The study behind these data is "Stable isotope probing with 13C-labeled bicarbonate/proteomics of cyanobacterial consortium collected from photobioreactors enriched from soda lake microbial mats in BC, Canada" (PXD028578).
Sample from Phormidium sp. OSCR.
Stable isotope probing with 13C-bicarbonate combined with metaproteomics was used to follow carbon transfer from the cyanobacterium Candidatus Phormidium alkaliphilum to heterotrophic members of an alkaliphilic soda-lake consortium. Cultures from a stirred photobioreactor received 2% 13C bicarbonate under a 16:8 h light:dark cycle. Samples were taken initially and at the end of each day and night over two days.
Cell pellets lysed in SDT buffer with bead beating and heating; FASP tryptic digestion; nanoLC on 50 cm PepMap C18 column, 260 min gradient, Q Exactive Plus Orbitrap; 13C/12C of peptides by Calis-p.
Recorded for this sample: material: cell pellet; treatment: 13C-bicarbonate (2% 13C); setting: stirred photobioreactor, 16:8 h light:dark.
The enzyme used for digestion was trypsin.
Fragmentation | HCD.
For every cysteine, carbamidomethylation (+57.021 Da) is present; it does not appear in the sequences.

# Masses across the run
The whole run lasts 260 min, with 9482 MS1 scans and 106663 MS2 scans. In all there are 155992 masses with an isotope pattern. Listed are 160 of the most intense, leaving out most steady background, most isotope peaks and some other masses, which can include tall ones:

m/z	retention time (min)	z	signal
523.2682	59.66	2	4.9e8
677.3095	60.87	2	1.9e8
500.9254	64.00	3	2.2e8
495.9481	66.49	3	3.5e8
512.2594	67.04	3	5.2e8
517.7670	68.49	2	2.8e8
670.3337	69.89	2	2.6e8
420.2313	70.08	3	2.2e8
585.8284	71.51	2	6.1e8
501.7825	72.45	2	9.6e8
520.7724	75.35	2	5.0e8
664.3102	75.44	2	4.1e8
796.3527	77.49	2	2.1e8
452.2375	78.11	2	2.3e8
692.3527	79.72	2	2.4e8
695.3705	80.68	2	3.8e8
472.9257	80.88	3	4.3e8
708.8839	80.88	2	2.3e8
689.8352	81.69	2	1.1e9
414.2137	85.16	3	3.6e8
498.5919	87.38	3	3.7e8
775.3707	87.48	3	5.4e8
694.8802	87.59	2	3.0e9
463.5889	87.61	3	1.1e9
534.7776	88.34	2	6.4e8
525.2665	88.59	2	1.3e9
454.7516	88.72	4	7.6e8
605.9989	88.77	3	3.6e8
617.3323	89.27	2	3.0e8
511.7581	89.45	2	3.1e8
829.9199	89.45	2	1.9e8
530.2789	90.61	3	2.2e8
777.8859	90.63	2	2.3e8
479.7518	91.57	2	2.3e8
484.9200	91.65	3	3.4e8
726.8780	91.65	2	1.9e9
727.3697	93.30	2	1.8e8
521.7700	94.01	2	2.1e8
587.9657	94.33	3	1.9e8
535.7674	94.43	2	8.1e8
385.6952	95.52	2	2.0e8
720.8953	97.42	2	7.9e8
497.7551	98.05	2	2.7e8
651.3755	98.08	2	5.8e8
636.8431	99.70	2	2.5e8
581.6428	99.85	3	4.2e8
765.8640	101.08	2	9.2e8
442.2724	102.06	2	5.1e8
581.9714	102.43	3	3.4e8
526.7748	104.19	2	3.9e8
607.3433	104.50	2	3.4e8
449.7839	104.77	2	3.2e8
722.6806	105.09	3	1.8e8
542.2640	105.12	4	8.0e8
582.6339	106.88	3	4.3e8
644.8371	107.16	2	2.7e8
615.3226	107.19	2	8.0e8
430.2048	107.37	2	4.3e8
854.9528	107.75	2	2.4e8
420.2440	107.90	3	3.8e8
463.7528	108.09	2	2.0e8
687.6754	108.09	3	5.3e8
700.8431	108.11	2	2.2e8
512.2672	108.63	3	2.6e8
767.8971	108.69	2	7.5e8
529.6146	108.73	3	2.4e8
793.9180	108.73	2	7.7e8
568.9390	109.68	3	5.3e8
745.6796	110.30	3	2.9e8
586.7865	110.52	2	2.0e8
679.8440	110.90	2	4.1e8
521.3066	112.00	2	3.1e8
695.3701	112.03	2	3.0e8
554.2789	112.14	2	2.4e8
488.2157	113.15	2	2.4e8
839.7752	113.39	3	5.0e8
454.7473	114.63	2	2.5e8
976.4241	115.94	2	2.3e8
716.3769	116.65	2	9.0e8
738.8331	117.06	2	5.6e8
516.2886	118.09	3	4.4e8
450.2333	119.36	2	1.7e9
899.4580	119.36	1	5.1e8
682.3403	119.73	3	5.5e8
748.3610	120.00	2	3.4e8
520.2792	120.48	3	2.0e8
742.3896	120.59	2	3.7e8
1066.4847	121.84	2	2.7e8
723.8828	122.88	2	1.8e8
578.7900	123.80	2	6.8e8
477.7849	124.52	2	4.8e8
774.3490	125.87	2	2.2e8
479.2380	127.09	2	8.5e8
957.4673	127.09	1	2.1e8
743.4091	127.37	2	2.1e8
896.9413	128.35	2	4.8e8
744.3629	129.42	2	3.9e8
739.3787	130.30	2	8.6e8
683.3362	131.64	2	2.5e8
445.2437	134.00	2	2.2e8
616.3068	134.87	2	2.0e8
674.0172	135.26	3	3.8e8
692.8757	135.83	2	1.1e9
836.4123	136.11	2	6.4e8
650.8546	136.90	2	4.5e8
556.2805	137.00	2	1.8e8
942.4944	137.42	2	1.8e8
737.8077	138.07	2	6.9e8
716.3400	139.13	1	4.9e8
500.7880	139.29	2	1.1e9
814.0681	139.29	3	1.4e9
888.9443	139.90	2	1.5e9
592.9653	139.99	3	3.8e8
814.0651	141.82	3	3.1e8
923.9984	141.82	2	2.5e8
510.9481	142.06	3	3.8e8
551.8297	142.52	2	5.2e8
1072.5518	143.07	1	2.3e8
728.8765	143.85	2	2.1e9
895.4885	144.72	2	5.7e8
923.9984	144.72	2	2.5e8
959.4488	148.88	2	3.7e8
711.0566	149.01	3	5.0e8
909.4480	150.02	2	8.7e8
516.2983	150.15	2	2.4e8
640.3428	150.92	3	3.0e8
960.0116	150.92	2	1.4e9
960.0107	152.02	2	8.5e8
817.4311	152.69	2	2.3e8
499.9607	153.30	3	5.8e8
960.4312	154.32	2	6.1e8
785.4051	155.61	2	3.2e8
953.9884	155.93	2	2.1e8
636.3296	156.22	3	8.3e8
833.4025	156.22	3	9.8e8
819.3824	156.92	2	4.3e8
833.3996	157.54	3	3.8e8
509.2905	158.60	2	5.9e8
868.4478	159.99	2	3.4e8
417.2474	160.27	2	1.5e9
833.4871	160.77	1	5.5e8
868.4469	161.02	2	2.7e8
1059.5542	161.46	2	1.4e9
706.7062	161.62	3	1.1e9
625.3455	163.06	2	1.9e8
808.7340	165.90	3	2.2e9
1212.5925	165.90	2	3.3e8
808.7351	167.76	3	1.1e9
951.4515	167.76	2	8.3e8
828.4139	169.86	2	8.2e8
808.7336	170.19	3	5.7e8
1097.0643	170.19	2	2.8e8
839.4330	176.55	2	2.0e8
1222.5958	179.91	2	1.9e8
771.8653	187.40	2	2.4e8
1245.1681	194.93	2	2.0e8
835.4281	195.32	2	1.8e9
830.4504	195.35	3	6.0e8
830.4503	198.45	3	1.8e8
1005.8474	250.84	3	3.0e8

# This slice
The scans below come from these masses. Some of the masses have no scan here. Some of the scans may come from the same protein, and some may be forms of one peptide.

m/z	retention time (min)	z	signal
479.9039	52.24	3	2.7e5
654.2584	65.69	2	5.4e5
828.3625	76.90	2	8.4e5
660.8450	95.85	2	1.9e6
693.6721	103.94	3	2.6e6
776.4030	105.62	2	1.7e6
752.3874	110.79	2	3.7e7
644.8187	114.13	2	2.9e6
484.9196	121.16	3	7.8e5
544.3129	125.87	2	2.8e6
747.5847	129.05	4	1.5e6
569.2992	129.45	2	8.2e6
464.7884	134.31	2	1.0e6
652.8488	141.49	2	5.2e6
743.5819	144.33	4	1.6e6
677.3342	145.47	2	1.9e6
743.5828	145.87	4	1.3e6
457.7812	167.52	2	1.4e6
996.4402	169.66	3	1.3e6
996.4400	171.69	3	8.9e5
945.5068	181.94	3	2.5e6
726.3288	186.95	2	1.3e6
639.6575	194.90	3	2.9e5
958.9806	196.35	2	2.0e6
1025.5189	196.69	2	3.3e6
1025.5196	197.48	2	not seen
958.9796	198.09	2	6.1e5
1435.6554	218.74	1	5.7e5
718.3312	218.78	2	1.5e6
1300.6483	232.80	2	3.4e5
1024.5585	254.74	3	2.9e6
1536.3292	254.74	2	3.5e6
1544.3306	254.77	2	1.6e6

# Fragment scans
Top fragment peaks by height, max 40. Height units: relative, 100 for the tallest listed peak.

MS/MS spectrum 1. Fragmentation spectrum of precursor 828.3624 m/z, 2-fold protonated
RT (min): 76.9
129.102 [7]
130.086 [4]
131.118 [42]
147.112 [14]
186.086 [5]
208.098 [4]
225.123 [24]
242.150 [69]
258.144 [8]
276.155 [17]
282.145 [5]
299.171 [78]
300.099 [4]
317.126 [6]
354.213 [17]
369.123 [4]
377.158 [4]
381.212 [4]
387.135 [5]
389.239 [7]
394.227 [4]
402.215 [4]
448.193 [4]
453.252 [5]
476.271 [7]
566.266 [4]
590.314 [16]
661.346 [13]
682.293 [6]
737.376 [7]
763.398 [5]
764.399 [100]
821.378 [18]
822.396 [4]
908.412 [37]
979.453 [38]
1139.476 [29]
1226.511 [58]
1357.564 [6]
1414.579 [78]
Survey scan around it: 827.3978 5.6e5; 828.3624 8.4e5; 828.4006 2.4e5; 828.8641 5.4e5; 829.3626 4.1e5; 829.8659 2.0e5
Peak assignments:
147.112  y1
276.155  y2
389.239  y3
476.271  y4
590.314  y5
661.346  y6
821.378  y7
1357.564  y12
1414.579  y13
242.150  b2
299.171  b3
129.102  y1-18
130.086  y1-17
258.144  y2-18
225.123  b2-17
282.145  b3-17
186.086  QG internal
Putative peptide: LQGM(+15.99)SCAACANSIEK
Confidence: 0.99

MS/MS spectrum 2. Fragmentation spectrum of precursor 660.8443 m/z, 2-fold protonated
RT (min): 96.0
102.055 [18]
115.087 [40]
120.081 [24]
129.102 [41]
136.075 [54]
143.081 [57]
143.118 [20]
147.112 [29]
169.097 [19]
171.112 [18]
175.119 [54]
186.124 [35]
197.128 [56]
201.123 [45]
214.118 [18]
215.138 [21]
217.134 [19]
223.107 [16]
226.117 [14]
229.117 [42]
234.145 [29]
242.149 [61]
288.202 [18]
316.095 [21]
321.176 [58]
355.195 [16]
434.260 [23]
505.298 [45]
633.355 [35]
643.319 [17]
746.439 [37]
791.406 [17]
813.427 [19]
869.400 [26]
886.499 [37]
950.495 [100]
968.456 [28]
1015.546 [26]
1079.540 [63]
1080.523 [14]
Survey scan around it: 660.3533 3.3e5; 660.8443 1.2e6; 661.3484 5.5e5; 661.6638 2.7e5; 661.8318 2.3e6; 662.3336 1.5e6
Peak assignments:
147.112  y1
234.145  y2
321.176  y3
434.260  y4
505.298  y5
633.355  y6
746.439  y7
950.495  y9
1079.540  y10
143.081  b2
242.149  b3
129.102  y1-18
886.499  y9-64
1015.546  y10-64
115.087  a2
143.118  AV-28 internal
171.112  AV internal
201.123  LS internal
229.117  VE internal
102.055  Imm-E
Putative peptide: AAVEGM(+15.99)LQALSSK
Confidence: 0.99

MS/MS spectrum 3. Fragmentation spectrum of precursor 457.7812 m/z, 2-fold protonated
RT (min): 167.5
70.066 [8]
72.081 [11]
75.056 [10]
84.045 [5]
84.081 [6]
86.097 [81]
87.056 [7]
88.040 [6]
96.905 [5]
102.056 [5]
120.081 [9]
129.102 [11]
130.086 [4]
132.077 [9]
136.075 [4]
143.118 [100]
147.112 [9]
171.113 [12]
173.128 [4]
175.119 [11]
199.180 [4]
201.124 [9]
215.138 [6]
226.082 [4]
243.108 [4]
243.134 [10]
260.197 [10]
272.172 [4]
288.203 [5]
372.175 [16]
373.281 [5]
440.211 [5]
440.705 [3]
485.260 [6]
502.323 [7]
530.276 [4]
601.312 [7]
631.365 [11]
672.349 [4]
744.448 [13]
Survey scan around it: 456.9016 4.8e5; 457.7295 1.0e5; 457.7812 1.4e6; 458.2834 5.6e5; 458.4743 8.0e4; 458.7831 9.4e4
Peak assignments:
147.112  y1
260.197  y2
373.281  y3
502.323  y4
631.365  y5
744.448  y6
171.113  b2
129.102  y1-18
130.086  y1-17
143.118  a2
215.138  LE-28 internal
243.134  LE internal
372.175  LEE internal
485.260  ILEE internal
84.045  Imm-E-18
84.081  Imm-K-17
86.097  Imm-L/I
102.056  Imm-E
Putative peptide: GILEEILK
Confidence: 0.98

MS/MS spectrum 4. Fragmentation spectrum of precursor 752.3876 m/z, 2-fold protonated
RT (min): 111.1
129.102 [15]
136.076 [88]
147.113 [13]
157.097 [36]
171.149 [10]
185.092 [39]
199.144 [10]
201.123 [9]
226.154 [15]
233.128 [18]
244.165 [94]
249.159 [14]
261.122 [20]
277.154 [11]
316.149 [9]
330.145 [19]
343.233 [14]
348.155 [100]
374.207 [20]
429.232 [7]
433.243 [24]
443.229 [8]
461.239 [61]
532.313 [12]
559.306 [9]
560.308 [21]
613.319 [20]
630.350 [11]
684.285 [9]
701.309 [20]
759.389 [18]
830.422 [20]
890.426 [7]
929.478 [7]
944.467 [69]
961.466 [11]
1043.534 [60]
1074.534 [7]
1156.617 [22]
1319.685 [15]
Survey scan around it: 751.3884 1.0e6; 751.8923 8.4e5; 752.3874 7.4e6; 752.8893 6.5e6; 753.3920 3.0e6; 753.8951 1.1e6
Peak assignments:
147.113  y1
244.165  y2
343.233  y3
559.306  y5
630.350  y6
759.389  y7
830.422  y8
944.467  y9
1043.534  y10
1156.617  y11
1319.685  y12
185.092  b2
348.155  b3
461.239  b4
560.308  b5
129.102  y1-18
226.154  y2-18
613.319  y6-17
330.145  b3-18
443.229  b4-18
157.097  a2
433.243  a4
532.313  a5
233.128  PY-28 internal
249.159  YL-28 internal
261.122  PY internal
277.154  YL internal
316.149  TDV internal
374.207  PYL internal
136.076  Imm-Y
Putative peptide: SPYLVNAEATDVPK
Confidence: 0.99

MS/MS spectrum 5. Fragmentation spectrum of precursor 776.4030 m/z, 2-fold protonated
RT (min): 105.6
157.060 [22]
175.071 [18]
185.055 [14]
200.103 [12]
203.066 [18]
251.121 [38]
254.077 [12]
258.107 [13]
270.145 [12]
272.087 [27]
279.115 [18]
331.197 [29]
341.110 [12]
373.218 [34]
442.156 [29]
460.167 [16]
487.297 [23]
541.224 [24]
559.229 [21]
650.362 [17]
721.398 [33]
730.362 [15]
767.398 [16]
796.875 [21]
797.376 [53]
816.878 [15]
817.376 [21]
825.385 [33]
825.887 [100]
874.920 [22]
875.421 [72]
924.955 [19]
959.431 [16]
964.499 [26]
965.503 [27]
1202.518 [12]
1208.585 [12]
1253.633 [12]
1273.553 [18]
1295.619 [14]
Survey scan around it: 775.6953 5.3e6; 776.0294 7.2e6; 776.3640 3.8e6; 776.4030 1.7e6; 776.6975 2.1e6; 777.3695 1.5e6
Peak assignments:
1253.633  y11
200.103  b2
767.398  precursor-18(2+)
Putative peptide: QAVTNAENTIYSIK
Confidence: 0.60

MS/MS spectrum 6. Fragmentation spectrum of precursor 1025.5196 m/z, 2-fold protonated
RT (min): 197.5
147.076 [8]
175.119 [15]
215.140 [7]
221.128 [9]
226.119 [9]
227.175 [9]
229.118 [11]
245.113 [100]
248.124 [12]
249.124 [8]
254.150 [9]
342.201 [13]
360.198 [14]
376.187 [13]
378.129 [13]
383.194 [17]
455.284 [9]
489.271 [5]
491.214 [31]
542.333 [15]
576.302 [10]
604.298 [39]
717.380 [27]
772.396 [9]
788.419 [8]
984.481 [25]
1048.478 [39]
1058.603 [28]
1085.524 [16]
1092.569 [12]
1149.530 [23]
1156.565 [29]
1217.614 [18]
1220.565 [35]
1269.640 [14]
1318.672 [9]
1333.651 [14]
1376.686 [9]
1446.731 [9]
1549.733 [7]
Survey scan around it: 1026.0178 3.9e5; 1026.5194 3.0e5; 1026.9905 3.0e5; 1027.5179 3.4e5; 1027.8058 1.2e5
Peak assignments:
542.333  y5
1048.478  y9
1149.530  y10
1220.565  y11
1333.651  y12
1446.731  y13
229.118  b2
376.187  b3
491.214  b4
604.298  b5
717.380  b6
984.481  y9-64
1085.524  y10-64
1156.565  y11-64
576.302  a5
342.201  DLL internal
378.129  DFD internal
455.284  DLLI internal
489.271  FDLL internal
Putative peptide: LDFDLLIATPDM(+15.99)M(+15.99)PQVAK
Confidence: 0.99

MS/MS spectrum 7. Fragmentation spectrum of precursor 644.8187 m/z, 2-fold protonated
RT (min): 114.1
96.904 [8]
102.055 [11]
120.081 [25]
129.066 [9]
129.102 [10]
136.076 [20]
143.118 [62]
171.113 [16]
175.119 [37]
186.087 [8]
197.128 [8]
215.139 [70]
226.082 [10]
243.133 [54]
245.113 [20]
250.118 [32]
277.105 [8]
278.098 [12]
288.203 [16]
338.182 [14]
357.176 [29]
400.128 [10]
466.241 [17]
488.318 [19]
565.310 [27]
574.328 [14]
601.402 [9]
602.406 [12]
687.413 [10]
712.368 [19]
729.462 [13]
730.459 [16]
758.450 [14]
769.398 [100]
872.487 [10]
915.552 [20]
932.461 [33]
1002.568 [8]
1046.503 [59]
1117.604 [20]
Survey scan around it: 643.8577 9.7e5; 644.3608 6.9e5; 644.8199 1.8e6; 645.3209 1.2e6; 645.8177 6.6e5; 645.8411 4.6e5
Peak assignments:
175.119  y1
338.182  y2
466.241  y3
565.310  y4
769.398  y6
932.461  y7
1046.503  y8
243.133  b2
357.176  b3
215.139  a2
102.055  Imm-E
120.081  Imm-F
136.076  Imm-Y
Putative peptide: LENYGFVQYR
Confidence: 0.99
Protein: glutamate synthase (ferredoxin) (Osc7112_2538, K9VIA6, Phormidium nigroviride)

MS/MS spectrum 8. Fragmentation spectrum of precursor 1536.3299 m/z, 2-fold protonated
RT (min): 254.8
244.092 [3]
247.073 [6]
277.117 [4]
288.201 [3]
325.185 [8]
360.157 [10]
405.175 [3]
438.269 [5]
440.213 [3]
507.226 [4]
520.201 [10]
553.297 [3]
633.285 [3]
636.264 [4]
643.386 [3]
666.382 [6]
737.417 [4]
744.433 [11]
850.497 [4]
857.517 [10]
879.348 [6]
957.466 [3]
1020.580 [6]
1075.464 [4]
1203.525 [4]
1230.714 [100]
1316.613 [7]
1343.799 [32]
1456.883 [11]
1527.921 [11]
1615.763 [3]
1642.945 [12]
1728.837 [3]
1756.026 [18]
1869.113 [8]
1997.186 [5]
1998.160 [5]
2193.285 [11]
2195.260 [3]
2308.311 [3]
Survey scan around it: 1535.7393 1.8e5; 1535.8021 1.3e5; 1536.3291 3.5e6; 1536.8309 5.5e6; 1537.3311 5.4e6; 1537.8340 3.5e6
Peak assignments:
288.201  y2
643.386  y5
744.433  y6
857.517  y7
1020.580  y8
1230.714  y10
1343.799  y11
1456.883  y12
1527.921  y13
1642.945  y14
1756.026  y15
1869.113  y16
1997.186  y17
2193.285  y19
2308.311  y20
247.073  b2
360.157  b3
507.226  b4
636.264  b5
879.348  b7
1075.464  b9
1203.525  b10
1316.613  b11
1615.763  b14
1728.837  b15
244.092  QD internal
277.117  FE internal
325.185  PVQ internal
405.175  FEQ internal
438.269  PVQI internal
440.213  QDPV internal
520.201  FEQD internal
666.382  PVQILD internal
Putative peptide: DMIFEQDPVQILDALLPLYITNQILR
Confidence: 0.99

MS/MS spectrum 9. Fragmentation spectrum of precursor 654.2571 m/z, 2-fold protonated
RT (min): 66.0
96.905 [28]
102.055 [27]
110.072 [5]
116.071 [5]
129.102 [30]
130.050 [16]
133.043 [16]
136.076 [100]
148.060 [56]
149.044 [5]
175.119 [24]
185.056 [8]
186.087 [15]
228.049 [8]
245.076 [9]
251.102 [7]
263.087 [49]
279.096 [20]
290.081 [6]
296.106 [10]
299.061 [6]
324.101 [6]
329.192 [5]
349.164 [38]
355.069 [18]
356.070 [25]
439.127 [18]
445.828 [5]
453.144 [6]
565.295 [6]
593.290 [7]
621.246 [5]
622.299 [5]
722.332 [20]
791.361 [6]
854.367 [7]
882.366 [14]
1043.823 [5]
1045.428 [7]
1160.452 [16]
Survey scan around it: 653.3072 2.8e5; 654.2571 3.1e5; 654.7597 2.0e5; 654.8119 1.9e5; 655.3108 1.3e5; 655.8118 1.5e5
Peak assignments:
148.060  y1
263.087  y2
593.290  b5
722.332  b6
882.366  b7
1045.428  b8
1160.452  b9
130.050  y1-18
245.076  y2-18
565.295  a5
854.367  a7
251.102  SY internal
279.096  YD internal
290.081  EC internal
296.106  CY-28 internal
324.101  CY internal
439.127  CYD internal
453.144  YEC internal
102.055  Imm-E
133.043  Imm-C(cam)
136.076  Imm-Y
Putative peptide: KVDSYECYDE
Confidence: 0.99

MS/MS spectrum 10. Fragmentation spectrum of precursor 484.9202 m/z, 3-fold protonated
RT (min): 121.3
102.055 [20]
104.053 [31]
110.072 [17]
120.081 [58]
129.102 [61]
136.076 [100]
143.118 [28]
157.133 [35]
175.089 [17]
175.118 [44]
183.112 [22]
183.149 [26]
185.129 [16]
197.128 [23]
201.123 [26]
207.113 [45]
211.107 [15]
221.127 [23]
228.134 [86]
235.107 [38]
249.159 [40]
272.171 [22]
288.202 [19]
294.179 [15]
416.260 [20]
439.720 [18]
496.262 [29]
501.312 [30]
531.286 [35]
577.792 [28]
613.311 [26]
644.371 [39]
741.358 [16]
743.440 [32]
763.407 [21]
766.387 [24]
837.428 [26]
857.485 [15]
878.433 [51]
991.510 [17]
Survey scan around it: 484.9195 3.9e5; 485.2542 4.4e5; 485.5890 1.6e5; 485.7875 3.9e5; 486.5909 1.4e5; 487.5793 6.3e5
Peak assignments:
175.118  y1
272.171  y2
501.312  y4
763.407  y6
878.433  y7
439.720  y7(2+)
991.510  y8
496.262  y8(2+)
577.792  y9(2+)
613.311  y10(2+)
228.134  b3
157.133  LA-28 internal
185.129  LA internal
207.113  AY-28 internal
235.107  AY internal
120.081  Imm-F
136.076  Imm-Y
Putative peptide: GGLAYLDFDKTPR
Confidence: 0.99

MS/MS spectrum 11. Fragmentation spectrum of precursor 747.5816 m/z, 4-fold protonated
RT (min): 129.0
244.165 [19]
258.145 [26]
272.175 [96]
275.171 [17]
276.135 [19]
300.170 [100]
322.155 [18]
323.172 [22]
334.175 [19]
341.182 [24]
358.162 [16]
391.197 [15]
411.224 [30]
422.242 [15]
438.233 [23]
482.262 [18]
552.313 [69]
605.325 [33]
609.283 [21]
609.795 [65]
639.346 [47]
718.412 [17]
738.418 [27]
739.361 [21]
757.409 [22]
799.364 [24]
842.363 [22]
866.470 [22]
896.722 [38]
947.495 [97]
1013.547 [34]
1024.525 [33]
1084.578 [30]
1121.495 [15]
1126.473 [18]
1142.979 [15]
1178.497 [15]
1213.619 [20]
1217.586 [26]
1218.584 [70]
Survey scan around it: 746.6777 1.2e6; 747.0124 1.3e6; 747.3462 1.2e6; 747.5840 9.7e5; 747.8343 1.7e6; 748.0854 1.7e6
Peak assignments:
275.171  y2
438.233  y3
842.363  y22(3+)
896.722  y23(3+)
300.170  b2
258.145  y2-17
272.175  a2
334.175  YGI internal
391.197  NLY internal
Putative peptide: IWYGIATSHDFESHDGM(+15.99)TEENLYQK
Confidence: 0.60

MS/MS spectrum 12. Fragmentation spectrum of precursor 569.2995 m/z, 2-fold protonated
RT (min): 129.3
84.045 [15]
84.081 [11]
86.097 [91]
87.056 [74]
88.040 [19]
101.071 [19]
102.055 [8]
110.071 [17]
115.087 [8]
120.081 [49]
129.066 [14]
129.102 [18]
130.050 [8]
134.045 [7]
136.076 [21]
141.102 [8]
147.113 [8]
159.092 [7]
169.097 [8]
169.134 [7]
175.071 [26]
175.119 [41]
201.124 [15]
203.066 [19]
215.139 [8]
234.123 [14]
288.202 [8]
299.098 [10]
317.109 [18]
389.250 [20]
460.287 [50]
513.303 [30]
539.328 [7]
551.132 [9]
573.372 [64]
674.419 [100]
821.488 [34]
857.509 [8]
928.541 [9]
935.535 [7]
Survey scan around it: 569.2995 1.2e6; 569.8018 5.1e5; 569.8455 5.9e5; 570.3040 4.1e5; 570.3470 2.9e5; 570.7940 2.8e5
Peak assignments:
175.119  y1
288.202  y2
389.250  y3
460.287  y4
573.372  y5
674.419  y6
821.488  y7
935.535  y8
203.066  b2
317.109  b3
299.098  b3-18
88.040  a1
175.071  a2
215.139  TL internal
86.097  Imm-L/I
87.056  Imm-N
120.081  Imm-F
Putative peptide: DSNFTLATIR
Confidence: 0.99

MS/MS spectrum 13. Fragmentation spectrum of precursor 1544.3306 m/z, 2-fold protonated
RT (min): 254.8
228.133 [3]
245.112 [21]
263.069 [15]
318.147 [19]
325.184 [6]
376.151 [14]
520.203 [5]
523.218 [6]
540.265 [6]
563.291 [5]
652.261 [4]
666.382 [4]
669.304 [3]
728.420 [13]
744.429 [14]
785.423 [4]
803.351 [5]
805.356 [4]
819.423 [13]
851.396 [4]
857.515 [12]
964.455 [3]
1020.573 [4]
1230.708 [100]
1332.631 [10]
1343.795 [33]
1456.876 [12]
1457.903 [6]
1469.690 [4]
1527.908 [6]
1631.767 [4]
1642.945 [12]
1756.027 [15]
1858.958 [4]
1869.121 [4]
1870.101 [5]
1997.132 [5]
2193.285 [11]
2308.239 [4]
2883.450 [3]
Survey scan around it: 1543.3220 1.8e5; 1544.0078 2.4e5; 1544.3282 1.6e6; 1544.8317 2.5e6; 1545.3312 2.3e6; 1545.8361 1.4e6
Relative to scan 8, the neutral mass is about 16.00 Da heavier. Shared peaks include scan 8's y10, y11, y12, y13, y14, y15, y16 and y19. Moved by the same mass: that scan's b2 to 263.069, b3 to 376.151, b4 to 523.218, b5 to 652.261, b14 to 1631.767.
Peak assignments:
744.429  y6
857.515  y7
1020.573  y8
1230.708  y10
1343.795  y11
1456.876  y12
1527.908  y13
1642.945  y14
1756.027  y15
1869.121  y16
2193.285  y19
263.069  b2
376.151  b3
523.218  b4
652.261  b5
1631.767  b14
228.133  VQ internal
325.184  PVQ internal
520.203  FEQD internal
666.382  PVQILD internal
Putative peptide: DM(+15.99)IFEQDPVQILDALLPLYITNQILR
Confidence: 0.99

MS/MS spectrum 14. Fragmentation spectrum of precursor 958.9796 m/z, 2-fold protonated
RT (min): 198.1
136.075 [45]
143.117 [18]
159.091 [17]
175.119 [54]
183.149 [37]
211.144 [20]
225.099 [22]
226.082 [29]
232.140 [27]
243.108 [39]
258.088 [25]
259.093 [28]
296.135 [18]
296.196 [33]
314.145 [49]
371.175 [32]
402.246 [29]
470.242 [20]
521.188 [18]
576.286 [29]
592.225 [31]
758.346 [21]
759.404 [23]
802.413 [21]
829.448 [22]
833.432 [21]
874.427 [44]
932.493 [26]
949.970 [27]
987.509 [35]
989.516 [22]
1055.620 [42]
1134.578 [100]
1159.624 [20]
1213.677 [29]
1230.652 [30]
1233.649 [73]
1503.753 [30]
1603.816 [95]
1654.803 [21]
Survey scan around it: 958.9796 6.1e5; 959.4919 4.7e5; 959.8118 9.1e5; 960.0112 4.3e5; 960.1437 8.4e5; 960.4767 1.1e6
Peak assignments:
175.119  y1
232.140  y2
402.246  y4
759.404  y7
874.427  y8
987.509  y9
1134.578  y10
1233.649  y11
1603.816  y14
802.413  y14(2+)
243.108  b2
314.145  b3
225.099  b2-18
226.082  b2-17
296.135  b3-18
949.970  precursor-18(2+)
258.088  PC internal
371.175  PCI internal
470.242  PCIV internal
Putative peptide: QNAPCIVFIDEIDAVGR
Confidence: 0.99

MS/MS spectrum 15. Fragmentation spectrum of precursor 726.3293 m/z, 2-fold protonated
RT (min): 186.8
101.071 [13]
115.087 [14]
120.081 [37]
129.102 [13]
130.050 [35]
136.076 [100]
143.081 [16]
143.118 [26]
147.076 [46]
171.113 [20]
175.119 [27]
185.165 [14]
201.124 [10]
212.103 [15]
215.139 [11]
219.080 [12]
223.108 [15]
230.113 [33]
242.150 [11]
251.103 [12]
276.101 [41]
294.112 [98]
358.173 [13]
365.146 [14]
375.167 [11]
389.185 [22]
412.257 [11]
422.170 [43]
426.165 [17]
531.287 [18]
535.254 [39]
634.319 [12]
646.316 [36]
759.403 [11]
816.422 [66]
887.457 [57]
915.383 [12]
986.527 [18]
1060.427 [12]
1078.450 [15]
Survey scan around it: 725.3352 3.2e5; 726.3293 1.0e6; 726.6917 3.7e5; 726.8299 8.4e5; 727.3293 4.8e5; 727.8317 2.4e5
Peak assignments:
147.076  y1
294.112  y2
365.146  y3
422.170  y4
535.254  y5
634.319  y6
143.081  b2
230.113  b3
130.050  y1-17
276.101  y2-18
358.173  y4-64
212.103  b3-18
375.167  b4-18
115.087  a2
143.118  IG-28 internal
171.113  IG internal
219.080  AM(+15.99) internal
223.108  SY-28 internal
242.150  IGA internal
251.103  SY internal
389.185  IGAM(+15.99) internal
426.165  YFD internal
101.071  Imm-Q
120.081  Imm-F
136.076  Imm-Y
Putative peptide: AASYFDYVIGAM(+15.99)Q
Confidence: 0.99

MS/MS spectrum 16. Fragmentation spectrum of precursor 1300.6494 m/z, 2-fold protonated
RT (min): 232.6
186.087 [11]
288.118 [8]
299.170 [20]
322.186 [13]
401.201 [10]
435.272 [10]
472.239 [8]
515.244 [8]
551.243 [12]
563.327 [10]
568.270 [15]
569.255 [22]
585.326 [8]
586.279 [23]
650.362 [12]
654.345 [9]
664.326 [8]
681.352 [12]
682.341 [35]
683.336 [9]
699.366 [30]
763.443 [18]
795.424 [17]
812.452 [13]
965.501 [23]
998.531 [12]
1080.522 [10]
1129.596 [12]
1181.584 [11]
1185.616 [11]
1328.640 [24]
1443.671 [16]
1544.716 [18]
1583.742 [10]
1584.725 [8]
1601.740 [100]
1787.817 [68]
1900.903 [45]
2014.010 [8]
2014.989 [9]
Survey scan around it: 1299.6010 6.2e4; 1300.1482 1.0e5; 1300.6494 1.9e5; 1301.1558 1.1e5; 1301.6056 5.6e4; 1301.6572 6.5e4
Peak assignments:
322.186  y2
435.272  y3
563.327  y5
650.362  y6
763.443  y7
965.501  y9
1080.522  y10
1181.584  y11
1328.640  y12
1443.671  y13
1544.716  y14
1601.740  y15
1787.817  y16
1900.903  y17
186.087  b2
299.170  b3
515.244  b5
586.279  b6
699.366  b7
812.452  b8
998.531  b9
1583.742  y15-18
1584.725  y15-17
568.270  b6-18
569.255  b6-17
681.352  b7-18
682.341  b7-17
795.424  b8-17
288.118  SEA internal
401.201  LSEA internal
Putative peptide: ANLSEAILWGTDFTDSDLSGALFR selected as M+1
Confidence: 0.90

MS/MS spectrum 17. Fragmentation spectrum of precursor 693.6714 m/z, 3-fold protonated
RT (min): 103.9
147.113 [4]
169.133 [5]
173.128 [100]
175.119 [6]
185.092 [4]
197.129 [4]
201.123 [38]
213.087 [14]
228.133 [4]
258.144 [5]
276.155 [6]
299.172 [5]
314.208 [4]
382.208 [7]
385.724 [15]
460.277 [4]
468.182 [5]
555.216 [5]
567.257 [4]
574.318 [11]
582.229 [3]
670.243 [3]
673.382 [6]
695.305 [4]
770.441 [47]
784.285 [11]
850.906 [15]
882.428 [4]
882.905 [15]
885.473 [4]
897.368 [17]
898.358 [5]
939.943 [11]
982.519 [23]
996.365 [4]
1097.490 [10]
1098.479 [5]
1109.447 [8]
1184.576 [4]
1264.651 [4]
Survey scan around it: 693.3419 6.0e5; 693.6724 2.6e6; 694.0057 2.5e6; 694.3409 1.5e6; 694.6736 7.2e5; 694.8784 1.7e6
Peak assignments:
147.113  y1
276.155  y2
460.277  y4
574.318  y5
673.382  y6
770.441  y7
385.724  y7(2+)
885.473  y8
982.519  y9
1184.576  y11
939.943  y17(2+)
201.123  b2
314.208  b3
1097.490  b10
258.144  y2-18
695.305  b13-17(2+)
173.128  a2
169.133  PV-28 internal
185.092  DP-28 internal
197.129  PV internal
213.087  DP internal
228.133  IN internal
299.172  NAI internal
382.208  PVNA internal
468.182  DSHQ internal
Putative peptide: SIINDSHQSDPDPVNAIEK
Confidence: 0.99

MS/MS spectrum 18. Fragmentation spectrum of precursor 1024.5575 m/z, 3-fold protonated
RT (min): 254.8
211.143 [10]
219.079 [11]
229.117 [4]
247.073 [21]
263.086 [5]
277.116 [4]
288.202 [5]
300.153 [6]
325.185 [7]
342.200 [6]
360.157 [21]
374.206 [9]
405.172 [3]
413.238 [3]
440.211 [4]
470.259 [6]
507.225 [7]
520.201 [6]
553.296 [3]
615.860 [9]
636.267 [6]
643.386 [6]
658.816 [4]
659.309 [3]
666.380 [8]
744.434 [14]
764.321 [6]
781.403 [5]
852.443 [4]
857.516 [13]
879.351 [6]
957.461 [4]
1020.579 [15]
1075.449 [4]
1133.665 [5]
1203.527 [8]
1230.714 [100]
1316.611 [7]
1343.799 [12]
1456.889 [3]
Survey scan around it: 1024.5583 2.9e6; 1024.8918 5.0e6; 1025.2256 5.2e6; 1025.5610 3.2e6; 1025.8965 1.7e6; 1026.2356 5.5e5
Same neutral mass as scan 8, in a different charge state and at about the same time. Shared peaks include that scan's y2, y5, y6, y7, y8, y10, y11 and y12.
Peak assignments:
288.202  y2
643.386  y5
744.434  y6
857.516  y7
1020.579  y8
1133.665  y9
1230.714  y10
615.860  y10(2+)
1343.799  y11
1456.889  y12
247.073  b2
360.157  b3
507.225  b4
636.267  b5
764.321  b6
879.351  b7
1203.527  b10
1316.611  b11
219.079  a2
211.143  LP internal
229.117  LD internal
277.116  FE internal
300.153  LDA internal
325.185  PVQ internal
342.200  ILD internal
374.206  PLY internal
405.172  FEQ internal
413.238  ILDA internal
440.211  QDPV internal
470.259  QILD internal
520.201  FEQD internal
666.380  PVQILD internal
Putative peptide: DMIFEQDPVQILDALLPLYITNQILR
Confidence: 0.99

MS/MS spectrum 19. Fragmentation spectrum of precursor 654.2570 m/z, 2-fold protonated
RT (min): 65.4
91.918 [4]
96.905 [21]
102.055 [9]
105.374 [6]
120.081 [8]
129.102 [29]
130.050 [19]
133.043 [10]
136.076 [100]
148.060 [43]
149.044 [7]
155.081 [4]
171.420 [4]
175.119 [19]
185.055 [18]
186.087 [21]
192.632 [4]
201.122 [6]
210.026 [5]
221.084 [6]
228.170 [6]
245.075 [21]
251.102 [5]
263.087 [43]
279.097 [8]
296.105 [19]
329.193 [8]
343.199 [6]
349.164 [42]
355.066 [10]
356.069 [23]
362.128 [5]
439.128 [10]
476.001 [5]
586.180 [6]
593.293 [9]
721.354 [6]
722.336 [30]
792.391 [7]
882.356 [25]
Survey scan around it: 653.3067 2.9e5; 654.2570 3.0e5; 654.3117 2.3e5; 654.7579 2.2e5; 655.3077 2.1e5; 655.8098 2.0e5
The same precursor as scan 9. The peaks in common include scan 9's b5, b6, b7, y1 and y2.
Peak assignments:
148.060  y1
263.087  y2
586.180  y4
228.170  b2
343.199  b3
593.293  b5
722.336  b6
882.356  b7
130.050  y1-18
245.075  y2-18
251.102  SY internal
279.097  YD internal
439.128  CYD internal
102.055  Imm-E
133.043  Imm-C(cam)
136.076  Imm-Y
Putative peptide: KVDSYECYDE
Confidence: 0.99

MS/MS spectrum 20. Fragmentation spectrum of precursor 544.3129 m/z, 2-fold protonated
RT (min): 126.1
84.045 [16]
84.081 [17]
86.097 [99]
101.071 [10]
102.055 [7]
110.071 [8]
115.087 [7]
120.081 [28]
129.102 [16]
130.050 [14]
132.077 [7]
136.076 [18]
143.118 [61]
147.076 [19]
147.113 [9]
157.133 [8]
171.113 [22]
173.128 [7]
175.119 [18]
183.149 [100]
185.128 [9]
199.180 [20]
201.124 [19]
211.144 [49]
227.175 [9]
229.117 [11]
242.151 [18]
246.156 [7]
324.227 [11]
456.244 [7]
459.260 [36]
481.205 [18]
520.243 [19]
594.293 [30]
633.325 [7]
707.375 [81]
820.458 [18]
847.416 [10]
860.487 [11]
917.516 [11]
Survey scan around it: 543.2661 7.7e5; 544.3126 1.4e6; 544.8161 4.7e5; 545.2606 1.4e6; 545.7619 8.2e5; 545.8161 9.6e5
Peak assignments:
147.113  y1
481.205  y4
594.293  y5
707.375  y6
820.458  y7
917.516  y8
459.260  y8(2+)
171.113  b2
129.102  y1-18
143.118  a2
183.149  IP-28 internal
199.180  II-28 internal
211.144  IP internal
227.175  II internal
324.227  IPI internal
84.081  Imm-K-17
86.097  Imm-L/I
Putative peptide: GIPIIICSSK
Confidence: 0.99

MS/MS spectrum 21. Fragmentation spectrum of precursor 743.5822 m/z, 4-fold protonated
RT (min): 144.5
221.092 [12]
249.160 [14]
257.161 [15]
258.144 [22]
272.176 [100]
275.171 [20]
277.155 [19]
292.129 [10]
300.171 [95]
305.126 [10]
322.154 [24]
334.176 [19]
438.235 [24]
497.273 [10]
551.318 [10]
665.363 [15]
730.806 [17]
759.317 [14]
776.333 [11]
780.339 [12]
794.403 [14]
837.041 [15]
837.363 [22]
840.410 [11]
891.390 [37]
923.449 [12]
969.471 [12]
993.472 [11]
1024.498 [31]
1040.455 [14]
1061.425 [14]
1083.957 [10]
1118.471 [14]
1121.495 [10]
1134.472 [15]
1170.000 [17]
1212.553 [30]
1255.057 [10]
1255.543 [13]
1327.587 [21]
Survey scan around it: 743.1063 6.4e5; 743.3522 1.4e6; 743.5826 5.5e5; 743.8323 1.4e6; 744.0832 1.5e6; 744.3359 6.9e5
Peak assignments:
275.171  y2
438.235  y3
551.318  y4
665.363  y5
794.403  y6
923.449  y7
1024.498  y8
1212.553  y10
1327.587  y11
776.333  y13(2+)
1040.455  y17(2+)
1083.957  y18(2+)
1134.472  y19(2+)
1170.000  y20(2+)
780.339  y20(3+)
1255.057  y22(2+)
837.041  y22(3+)
891.390  y23(3+)
300.171  b2
257.161  y2-18
258.144  y2-17
272.176  a2
221.092  YG internal
249.160  LY-28 internal
277.155  LY internal
292.129  YQ internal
334.176  YGI internal
Putative peptide: IWYGIATSHDFESHDGMTEENLYQK
Confidence: 0.99

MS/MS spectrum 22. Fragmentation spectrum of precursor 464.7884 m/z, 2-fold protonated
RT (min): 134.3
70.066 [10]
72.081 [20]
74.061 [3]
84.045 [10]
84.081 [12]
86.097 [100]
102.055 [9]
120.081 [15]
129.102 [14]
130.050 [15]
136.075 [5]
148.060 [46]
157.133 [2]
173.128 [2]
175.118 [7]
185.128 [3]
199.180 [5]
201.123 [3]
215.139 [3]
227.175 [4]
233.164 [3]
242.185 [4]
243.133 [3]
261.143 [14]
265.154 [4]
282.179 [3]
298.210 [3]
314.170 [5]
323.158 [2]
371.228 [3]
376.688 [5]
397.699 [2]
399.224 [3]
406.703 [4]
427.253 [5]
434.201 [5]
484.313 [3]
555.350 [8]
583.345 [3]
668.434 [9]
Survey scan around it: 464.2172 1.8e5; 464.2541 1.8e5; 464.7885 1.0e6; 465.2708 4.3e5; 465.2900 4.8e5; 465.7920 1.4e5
Peak assignments:
148.060  y1
261.143  y2
242.185  b2
371.228  b3
484.313  b4
555.350  b5
668.434  b6
130.050  y1-18
243.133  y2-18
427.253  y4-18
157.133  LA-28 internal
185.128  LA internal
199.180  LL-28 internal
227.175  LL internal
298.210  LAL internal
314.170  ELA internal
84.045  Imm-E-18
84.081  Imm-K-17
86.097  Imm-L/I
102.055  Imm-E
Putative peptide: LKELALLE
Confidence: 0.99

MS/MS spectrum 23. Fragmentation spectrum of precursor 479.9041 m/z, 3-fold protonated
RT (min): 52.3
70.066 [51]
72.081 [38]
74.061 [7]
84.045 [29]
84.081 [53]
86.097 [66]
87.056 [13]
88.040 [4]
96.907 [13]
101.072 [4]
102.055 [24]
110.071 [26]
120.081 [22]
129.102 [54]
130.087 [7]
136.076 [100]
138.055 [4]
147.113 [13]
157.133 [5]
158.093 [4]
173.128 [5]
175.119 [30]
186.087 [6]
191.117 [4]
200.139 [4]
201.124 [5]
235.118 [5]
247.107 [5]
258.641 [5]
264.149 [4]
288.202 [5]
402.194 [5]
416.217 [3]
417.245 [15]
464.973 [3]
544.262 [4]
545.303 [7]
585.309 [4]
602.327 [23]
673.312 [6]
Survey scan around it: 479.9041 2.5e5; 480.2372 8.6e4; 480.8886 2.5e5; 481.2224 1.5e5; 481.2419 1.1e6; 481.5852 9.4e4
Peak assignments:
175.119  y1
288.202  y2
417.245  y3
545.303  y4
602.327  y5
402.194  b4
673.312  b7
158.093  y1-17
264.149  y4-18(2+)
84.045  Imm-E-18
84.081  Imm-K-17
86.097  Imm-L/I
101.072  Imm-Q
102.055  Imm-E
136.076  Imm-Y
Putative peptide: SGKEAAEYGQELR
Confidence: 0.99

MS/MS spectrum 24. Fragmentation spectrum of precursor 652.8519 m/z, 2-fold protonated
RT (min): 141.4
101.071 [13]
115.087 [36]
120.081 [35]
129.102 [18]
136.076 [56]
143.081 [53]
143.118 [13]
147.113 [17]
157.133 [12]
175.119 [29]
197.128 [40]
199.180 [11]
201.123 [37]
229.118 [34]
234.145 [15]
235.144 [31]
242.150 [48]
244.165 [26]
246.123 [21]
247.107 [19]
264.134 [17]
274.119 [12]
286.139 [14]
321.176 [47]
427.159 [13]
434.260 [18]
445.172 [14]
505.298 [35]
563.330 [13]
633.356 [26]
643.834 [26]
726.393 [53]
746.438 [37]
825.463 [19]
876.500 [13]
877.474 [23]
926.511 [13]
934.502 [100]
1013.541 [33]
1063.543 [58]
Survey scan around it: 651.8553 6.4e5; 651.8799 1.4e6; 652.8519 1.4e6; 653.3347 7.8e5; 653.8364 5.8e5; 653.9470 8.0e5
Relative to scan 2, this peptide measures about 15.98 Da lighter. The peaks in common include scan 2's b3, y1, y2, y3, y4, y5, y6 and y7. Shifted by that mass: scan 2's y9 to 934.502, y10 to 1063.543.
Peak assignments:
147.113  y1
234.145  y2
321.176  y3
434.260  y4
505.298  y5
633.356  y6
746.438  y7
877.474  y8
934.502  y9
1063.543  y10
143.081  b2
242.150  b3
129.102  y1-18
115.087  a2
201.123  LS internal
229.118  VE internal
286.139  VEG internal
101.071  Imm-Q
Putative peptide: AAVEGMLQALSSK
Confidence: 0.90

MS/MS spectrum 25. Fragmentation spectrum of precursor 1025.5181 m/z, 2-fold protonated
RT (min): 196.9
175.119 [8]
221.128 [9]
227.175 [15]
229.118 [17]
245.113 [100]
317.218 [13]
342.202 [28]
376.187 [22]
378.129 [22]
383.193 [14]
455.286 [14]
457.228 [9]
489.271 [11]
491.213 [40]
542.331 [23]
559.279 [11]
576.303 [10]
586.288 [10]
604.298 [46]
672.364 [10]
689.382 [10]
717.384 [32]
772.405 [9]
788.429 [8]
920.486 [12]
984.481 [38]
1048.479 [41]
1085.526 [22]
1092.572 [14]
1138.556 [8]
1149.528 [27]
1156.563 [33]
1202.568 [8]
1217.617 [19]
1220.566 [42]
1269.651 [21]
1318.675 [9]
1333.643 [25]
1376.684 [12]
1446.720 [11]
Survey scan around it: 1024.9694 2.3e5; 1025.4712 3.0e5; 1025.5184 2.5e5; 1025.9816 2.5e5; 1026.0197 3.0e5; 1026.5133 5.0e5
Same precursor as scan 6. Recurring here: that scan's b5, b6, y5, y9, y10, y11, y12 and y13.
Peak assignments:
317.218  y3
542.331  y5
1048.479  y9
1149.528  y10
1220.566  y11
1333.643  y12
1446.720  y13
229.118  b2
376.187  b3
491.213  b4
604.298  b5
717.384  b6
772.405  y7-64
984.481  y9-64
1085.526  y10-64
1156.563  y11-64
1269.651  y12-64
586.288  b5-18
576.303  a5
689.382  a6
227.175  LL internal
342.202  DLL internal
378.129  DFD internal
455.286  DLLI internal
489.271  FDLL internal
Putative peptide: LDFDLLIATPDM(+15.99)M(+15.99)PQVAK
Confidence: 0.99

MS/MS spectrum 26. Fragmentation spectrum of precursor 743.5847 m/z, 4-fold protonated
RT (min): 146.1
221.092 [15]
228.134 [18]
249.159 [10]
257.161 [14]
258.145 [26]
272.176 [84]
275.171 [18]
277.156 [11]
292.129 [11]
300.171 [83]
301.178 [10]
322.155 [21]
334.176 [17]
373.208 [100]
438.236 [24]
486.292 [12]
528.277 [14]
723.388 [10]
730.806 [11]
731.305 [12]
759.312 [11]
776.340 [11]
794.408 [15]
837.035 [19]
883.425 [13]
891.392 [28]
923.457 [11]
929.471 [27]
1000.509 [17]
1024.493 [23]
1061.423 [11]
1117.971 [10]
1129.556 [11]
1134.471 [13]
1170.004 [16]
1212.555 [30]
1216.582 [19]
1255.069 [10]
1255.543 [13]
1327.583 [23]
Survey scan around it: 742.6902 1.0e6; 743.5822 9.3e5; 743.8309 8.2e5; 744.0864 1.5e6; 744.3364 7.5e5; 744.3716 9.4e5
The same precursor as scan 21, but 2 min later. Recurring here: scan 21's y8, y10, y11, y13(2+), y19(2+), y20(2+), y22(3+) and y23(3+).
Peak assignments:
275.171  y2
438.236  y3
794.408  y6
923.457  y7
1024.493  y8
1212.555  y10
1327.583  y11
776.340  y13(2+)
1134.471  y19(2+)
1170.004  y20(2+)
837.035  y22(3+)
891.392  y23(3+)
300.171  b2
257.161  y2-18
258.145  y2-17
272.176  a2
221.092  YG internal
228.134  NL internal
249.159  LY-28 internal
277.156  LY internal
292.129  YQ internal
334.176  YGI internal
373.208  IATS internal
Putative peptide: IWYGIATSHDFESHDGMTEENLYQK
Confidence: 0.99

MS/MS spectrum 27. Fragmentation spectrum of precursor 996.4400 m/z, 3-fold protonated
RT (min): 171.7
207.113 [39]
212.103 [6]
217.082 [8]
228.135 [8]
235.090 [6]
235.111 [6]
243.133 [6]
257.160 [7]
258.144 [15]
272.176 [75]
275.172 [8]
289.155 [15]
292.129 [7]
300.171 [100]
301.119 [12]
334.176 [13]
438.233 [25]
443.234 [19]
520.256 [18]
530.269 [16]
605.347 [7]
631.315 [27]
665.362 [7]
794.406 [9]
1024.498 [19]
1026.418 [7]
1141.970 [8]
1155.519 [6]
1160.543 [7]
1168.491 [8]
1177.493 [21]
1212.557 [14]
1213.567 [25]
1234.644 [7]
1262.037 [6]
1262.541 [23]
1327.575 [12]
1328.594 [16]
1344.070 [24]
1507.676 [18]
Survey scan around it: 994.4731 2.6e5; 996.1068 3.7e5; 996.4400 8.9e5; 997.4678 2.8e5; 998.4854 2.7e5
Compared with scan 26, this peptide measures about 15.99 Da heavier. The peaks in common include scan 26's b2, y2, y3, y6, y8, y10 and y11.
Peak assignments:
275.172  y2
438.233  y3
665.362  y5
794.406  y6
1024.498  y8
1212.557  y10
1327.575  y11
300.171  b2
520.256  b4
1160.543  b10
257.160  y2-18
258.144  y2-17
272.176  a2
217.082  ES internal
228.135  NL internal
292.129  YQ internal
334.176  YGI internal
Putative peptide: IWYGIATSH(+15.99)DFESHDGMTEENLYQK
Confidence: 0.70
Other possibilities: IWYGIATSHDFESH(+15.99)DGMTEENLYQK - 0.15

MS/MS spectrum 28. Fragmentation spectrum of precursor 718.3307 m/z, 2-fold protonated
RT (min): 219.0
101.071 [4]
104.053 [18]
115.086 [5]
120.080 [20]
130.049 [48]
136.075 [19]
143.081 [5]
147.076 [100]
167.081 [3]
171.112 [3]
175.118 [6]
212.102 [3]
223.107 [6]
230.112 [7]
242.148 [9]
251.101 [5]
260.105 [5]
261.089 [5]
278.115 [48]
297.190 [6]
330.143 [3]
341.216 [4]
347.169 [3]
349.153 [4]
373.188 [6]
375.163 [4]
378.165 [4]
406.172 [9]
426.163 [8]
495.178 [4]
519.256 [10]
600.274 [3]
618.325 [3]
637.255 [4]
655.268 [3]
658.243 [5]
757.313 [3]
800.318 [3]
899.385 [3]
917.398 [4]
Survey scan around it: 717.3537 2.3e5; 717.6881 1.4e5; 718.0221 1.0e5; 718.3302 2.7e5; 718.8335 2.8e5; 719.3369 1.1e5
Compared with scan 15, this peptide measures about 16.00 Da lighter. Shared peaks include that scan's b2, b3 and y1. Moved by the same mass: scan 15's y2 to 278.115, y3 to 349.153, y4 to 406.172, y5 to 519.256, y6 to 618.325.
Peak assignments:
147.076  y1
278.115  y2
349.153  y3
406.172  y4
519.256  y5
618.325  y6
143.081  b2
230.112  b3
655.268  b6
917.398  b8
130.049  y1-17
260.105  y2-18
261.089  y2-17
212.102  b3-18
375.163  b4-18
637.255  b6-18
800.318  b7-18
899.385  b8-18
115.086  a2
171.112  IG internal
223.107  SY-28 internal
242.148  IGA internal
251.101  SY internal
341.216  VIGA internal
373.188  IGAM internal
378.165  DYV internal
426.163  YFD internal
101.071  Imm-Q
104.053  Imm-M
120.080  Imm-F
136.075  Imm-Y
Putative peptide: AASYFDYVIGAMQ
Confidence: 0.99

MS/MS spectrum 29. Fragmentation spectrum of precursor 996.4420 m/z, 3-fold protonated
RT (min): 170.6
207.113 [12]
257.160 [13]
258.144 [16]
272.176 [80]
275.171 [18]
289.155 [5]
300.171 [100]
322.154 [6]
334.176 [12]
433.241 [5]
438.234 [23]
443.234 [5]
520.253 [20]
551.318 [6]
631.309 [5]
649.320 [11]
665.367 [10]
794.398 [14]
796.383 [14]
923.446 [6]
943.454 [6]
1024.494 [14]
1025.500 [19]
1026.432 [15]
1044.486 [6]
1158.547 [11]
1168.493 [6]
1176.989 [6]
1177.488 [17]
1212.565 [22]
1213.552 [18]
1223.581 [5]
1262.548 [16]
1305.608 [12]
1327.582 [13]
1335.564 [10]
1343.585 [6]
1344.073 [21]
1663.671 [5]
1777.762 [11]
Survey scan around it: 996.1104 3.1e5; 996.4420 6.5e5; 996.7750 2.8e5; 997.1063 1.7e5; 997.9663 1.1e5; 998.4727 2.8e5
Peak assignments:
275.171  y2
438.234  y3
551.318  y4
665.367  y5
794.398  y6
923.446  y7
1024.494  y8
1343.585  y11
300.171  b2
520.253  b4
257.160  y2-18
258.144  y2-17
1335.564  y23-18(2+)
272.176  a2
334.176  YGI internal
Putative peptide: IWYGIATSHDFESHDGM(+15.99)TEENLYQK
Confidence: 0.40
Other possibilities: IWYGIATSH(+15.99)DFESHDGMTEENLYQK - 0.25; IWYGIATSHDFESH(+15.99)DGMTEENLYQK - 0.25

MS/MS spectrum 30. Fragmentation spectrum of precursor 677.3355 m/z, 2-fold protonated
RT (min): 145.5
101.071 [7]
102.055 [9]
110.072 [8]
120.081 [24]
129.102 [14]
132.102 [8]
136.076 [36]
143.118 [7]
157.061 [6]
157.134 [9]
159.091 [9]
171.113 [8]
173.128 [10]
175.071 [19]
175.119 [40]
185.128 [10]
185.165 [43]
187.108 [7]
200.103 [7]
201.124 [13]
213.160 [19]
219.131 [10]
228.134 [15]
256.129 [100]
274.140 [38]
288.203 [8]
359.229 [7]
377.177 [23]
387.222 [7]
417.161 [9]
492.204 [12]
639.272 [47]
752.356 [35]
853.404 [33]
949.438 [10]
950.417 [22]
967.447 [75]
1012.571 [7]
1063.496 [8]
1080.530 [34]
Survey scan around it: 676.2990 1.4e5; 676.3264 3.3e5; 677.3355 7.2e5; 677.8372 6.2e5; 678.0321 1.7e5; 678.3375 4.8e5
Peak assignments:
175.119  y1
377.177  y3
492.204  y4
639.272  y5
752.356  y6
853.404  y7
967.447  y8
1080.530  y9
175.071  b2
274.140  b3
387.222  b4
949.438  y8-18
950.417  y8-17
1063.496  y9-17
157.061  b2-18
256.129  b3-18
359.229  a4
185.165  VI-28 internal
187.108  SV internal
213.160  VI internal
228.134  IN internal
120.081  Imm-F
Putative peptide: SSVINTLFDSDR
Confidence: 0.99

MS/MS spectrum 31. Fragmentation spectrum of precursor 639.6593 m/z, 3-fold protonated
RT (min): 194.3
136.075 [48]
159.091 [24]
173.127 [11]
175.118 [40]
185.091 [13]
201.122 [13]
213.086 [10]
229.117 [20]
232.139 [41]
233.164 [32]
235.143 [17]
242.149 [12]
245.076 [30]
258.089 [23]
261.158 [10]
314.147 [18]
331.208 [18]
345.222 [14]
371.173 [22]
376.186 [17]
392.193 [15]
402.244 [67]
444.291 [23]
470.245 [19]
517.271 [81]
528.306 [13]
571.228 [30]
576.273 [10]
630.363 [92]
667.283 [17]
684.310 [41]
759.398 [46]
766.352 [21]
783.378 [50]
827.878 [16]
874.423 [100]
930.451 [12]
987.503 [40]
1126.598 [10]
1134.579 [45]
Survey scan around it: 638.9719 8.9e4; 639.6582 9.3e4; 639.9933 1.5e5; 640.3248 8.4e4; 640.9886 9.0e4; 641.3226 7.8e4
The same neutral mass as scan 14, at another charge, but 4 min earlier. Shared peaks include scan 14's b3, y1, y2, y4, y7, y8, y9 and y10.
Peak assignments:
175.118  y1
232.139  y2
331.208  y3
402.244  y4
517.271  y5
759.398  y7
874.423  y8
987.503  y9
1134.579  y10
314.147  b3
571.228  b5
684.310  b6
783.378  b7
930.451  b8
667.283  b6-17
766.352  b7-17
201.122  ID-28 internal
229.117  ID internal
233.164  FI-28 internal
245.076  DE internal
258.089  PC internal
261.158  FI internal
371.173  PCI internal
376.186  FID internal
470.245  PCIV internal
Putative peptide: QNAPCIVFIDEIDAVGR
Confidence: 0.99

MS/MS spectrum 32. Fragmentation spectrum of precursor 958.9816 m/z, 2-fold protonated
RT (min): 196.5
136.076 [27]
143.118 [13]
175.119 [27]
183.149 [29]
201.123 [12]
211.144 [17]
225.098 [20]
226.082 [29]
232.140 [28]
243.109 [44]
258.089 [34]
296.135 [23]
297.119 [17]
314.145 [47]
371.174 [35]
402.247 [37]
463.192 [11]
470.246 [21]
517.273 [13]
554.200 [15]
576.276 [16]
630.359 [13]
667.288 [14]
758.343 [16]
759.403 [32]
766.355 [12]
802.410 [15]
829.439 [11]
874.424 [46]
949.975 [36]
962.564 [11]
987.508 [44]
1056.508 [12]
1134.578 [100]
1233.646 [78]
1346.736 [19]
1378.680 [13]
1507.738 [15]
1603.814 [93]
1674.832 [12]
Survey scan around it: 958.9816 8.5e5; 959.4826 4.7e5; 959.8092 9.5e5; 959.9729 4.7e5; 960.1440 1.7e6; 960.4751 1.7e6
Same precursor as scan 14, but 2 min earlier. The peaks in common include that scan's y4, y7, y8, y9, y10, y11, y14 and y14(2+).
Peak assignments:
175.119  y1
232.140  y2
402.247  y4
517.273  y5
630.359  y6
759.403  y7
874.424  y8
987.508  y9
1134.578  y10
1233.646  y11
1346.736  y12
1603.814  y14
802.410  y14(2+)
243.109  b2
314.145  b3
225.098  b2-18
226.082  b2-17
296.135  b3-18
297.119  b3-17
554.200  b5-17
667.288  b6-17
766.355  b7-17
949.975  precursor-18(2+)
258.089  PC internal
371.174  PCI internal
470.246  PCIV internal
Putative peptide: QNAPCIVFIDEIDAVGR
Confidence: 0.99

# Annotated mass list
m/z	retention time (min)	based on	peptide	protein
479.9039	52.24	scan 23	SGKEAAEYGQELR	-
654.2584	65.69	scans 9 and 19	KVDSYECYDE	-
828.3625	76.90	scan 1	LQGM(+15.99)SCAACANSIEK	-
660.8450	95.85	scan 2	AAVEGM(+15.99)LQALSSK	-
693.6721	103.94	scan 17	SIINDSHQSDPDPVNAIEK	-
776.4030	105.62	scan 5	QAVTNAENTIYSIK (uncertain)	-
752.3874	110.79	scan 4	SPYLVNAEATDVPK	-
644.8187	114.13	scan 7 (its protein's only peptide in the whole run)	LENYGFVQYR	glutamate synthase (ferredoxin) (K9VIA6) (rests on one peptide)
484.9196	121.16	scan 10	GGLAYLDFDKTPR	-
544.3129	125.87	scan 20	GIPIIICSSK	-
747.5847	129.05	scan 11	IWYGIATSHDFESHDGM(+15.99)TEENLYQK (uncertain)	-
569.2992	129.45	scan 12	DSNFTLATIR	-
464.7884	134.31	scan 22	LKELALLE	-
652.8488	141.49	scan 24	AAVEGMLQALSSK	-
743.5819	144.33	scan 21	IWYGIATSHDFESHDGMTEENLYQK	-
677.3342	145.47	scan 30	SSVINTLFDSDR	-
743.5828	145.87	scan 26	IWYGIATSHDFESHDGMTEENLYQK	-
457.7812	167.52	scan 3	GILEEILK	-
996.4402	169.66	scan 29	IWYGIATSHDFESHDGM(+15.99)TEENLYQK (site uncertain)	-
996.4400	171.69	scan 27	IWYGIATSH(+15.99)DFESHDGMTEENLYQK (site uncertain)	-
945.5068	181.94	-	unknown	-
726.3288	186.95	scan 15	AASYFDYVIGAM(+15.99)Q	-
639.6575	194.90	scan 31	QNAPCIVFIDEIDAVGR	-
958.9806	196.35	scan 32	QNAPCIVFIDEIDAVGR	-
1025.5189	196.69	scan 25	LDFDLLIATPDM(+15.99)M(+15.99)PQVAK	-
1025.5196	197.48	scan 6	LDFDLLIATPDM(+15.99)M(+15.99)PQVAK	-
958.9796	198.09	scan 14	QNAPCIVFIDEIDAVGR	-
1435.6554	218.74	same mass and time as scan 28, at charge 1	AASYFDYVIGAMQ	-
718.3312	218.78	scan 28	AASYFDYVIGAMQ	-
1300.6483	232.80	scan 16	ANLSEAILWGTDFTDSDLSGALFR selected as M+1	-
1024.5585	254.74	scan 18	DMIFEQDPVQILDALLPLYITNQILR	-
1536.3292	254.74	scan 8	DMIFEQDPVQILDALLPLYITNQILR	-
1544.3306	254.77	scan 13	DM(+15.99)IFEQDPVQILDALLPLYITNQILR	-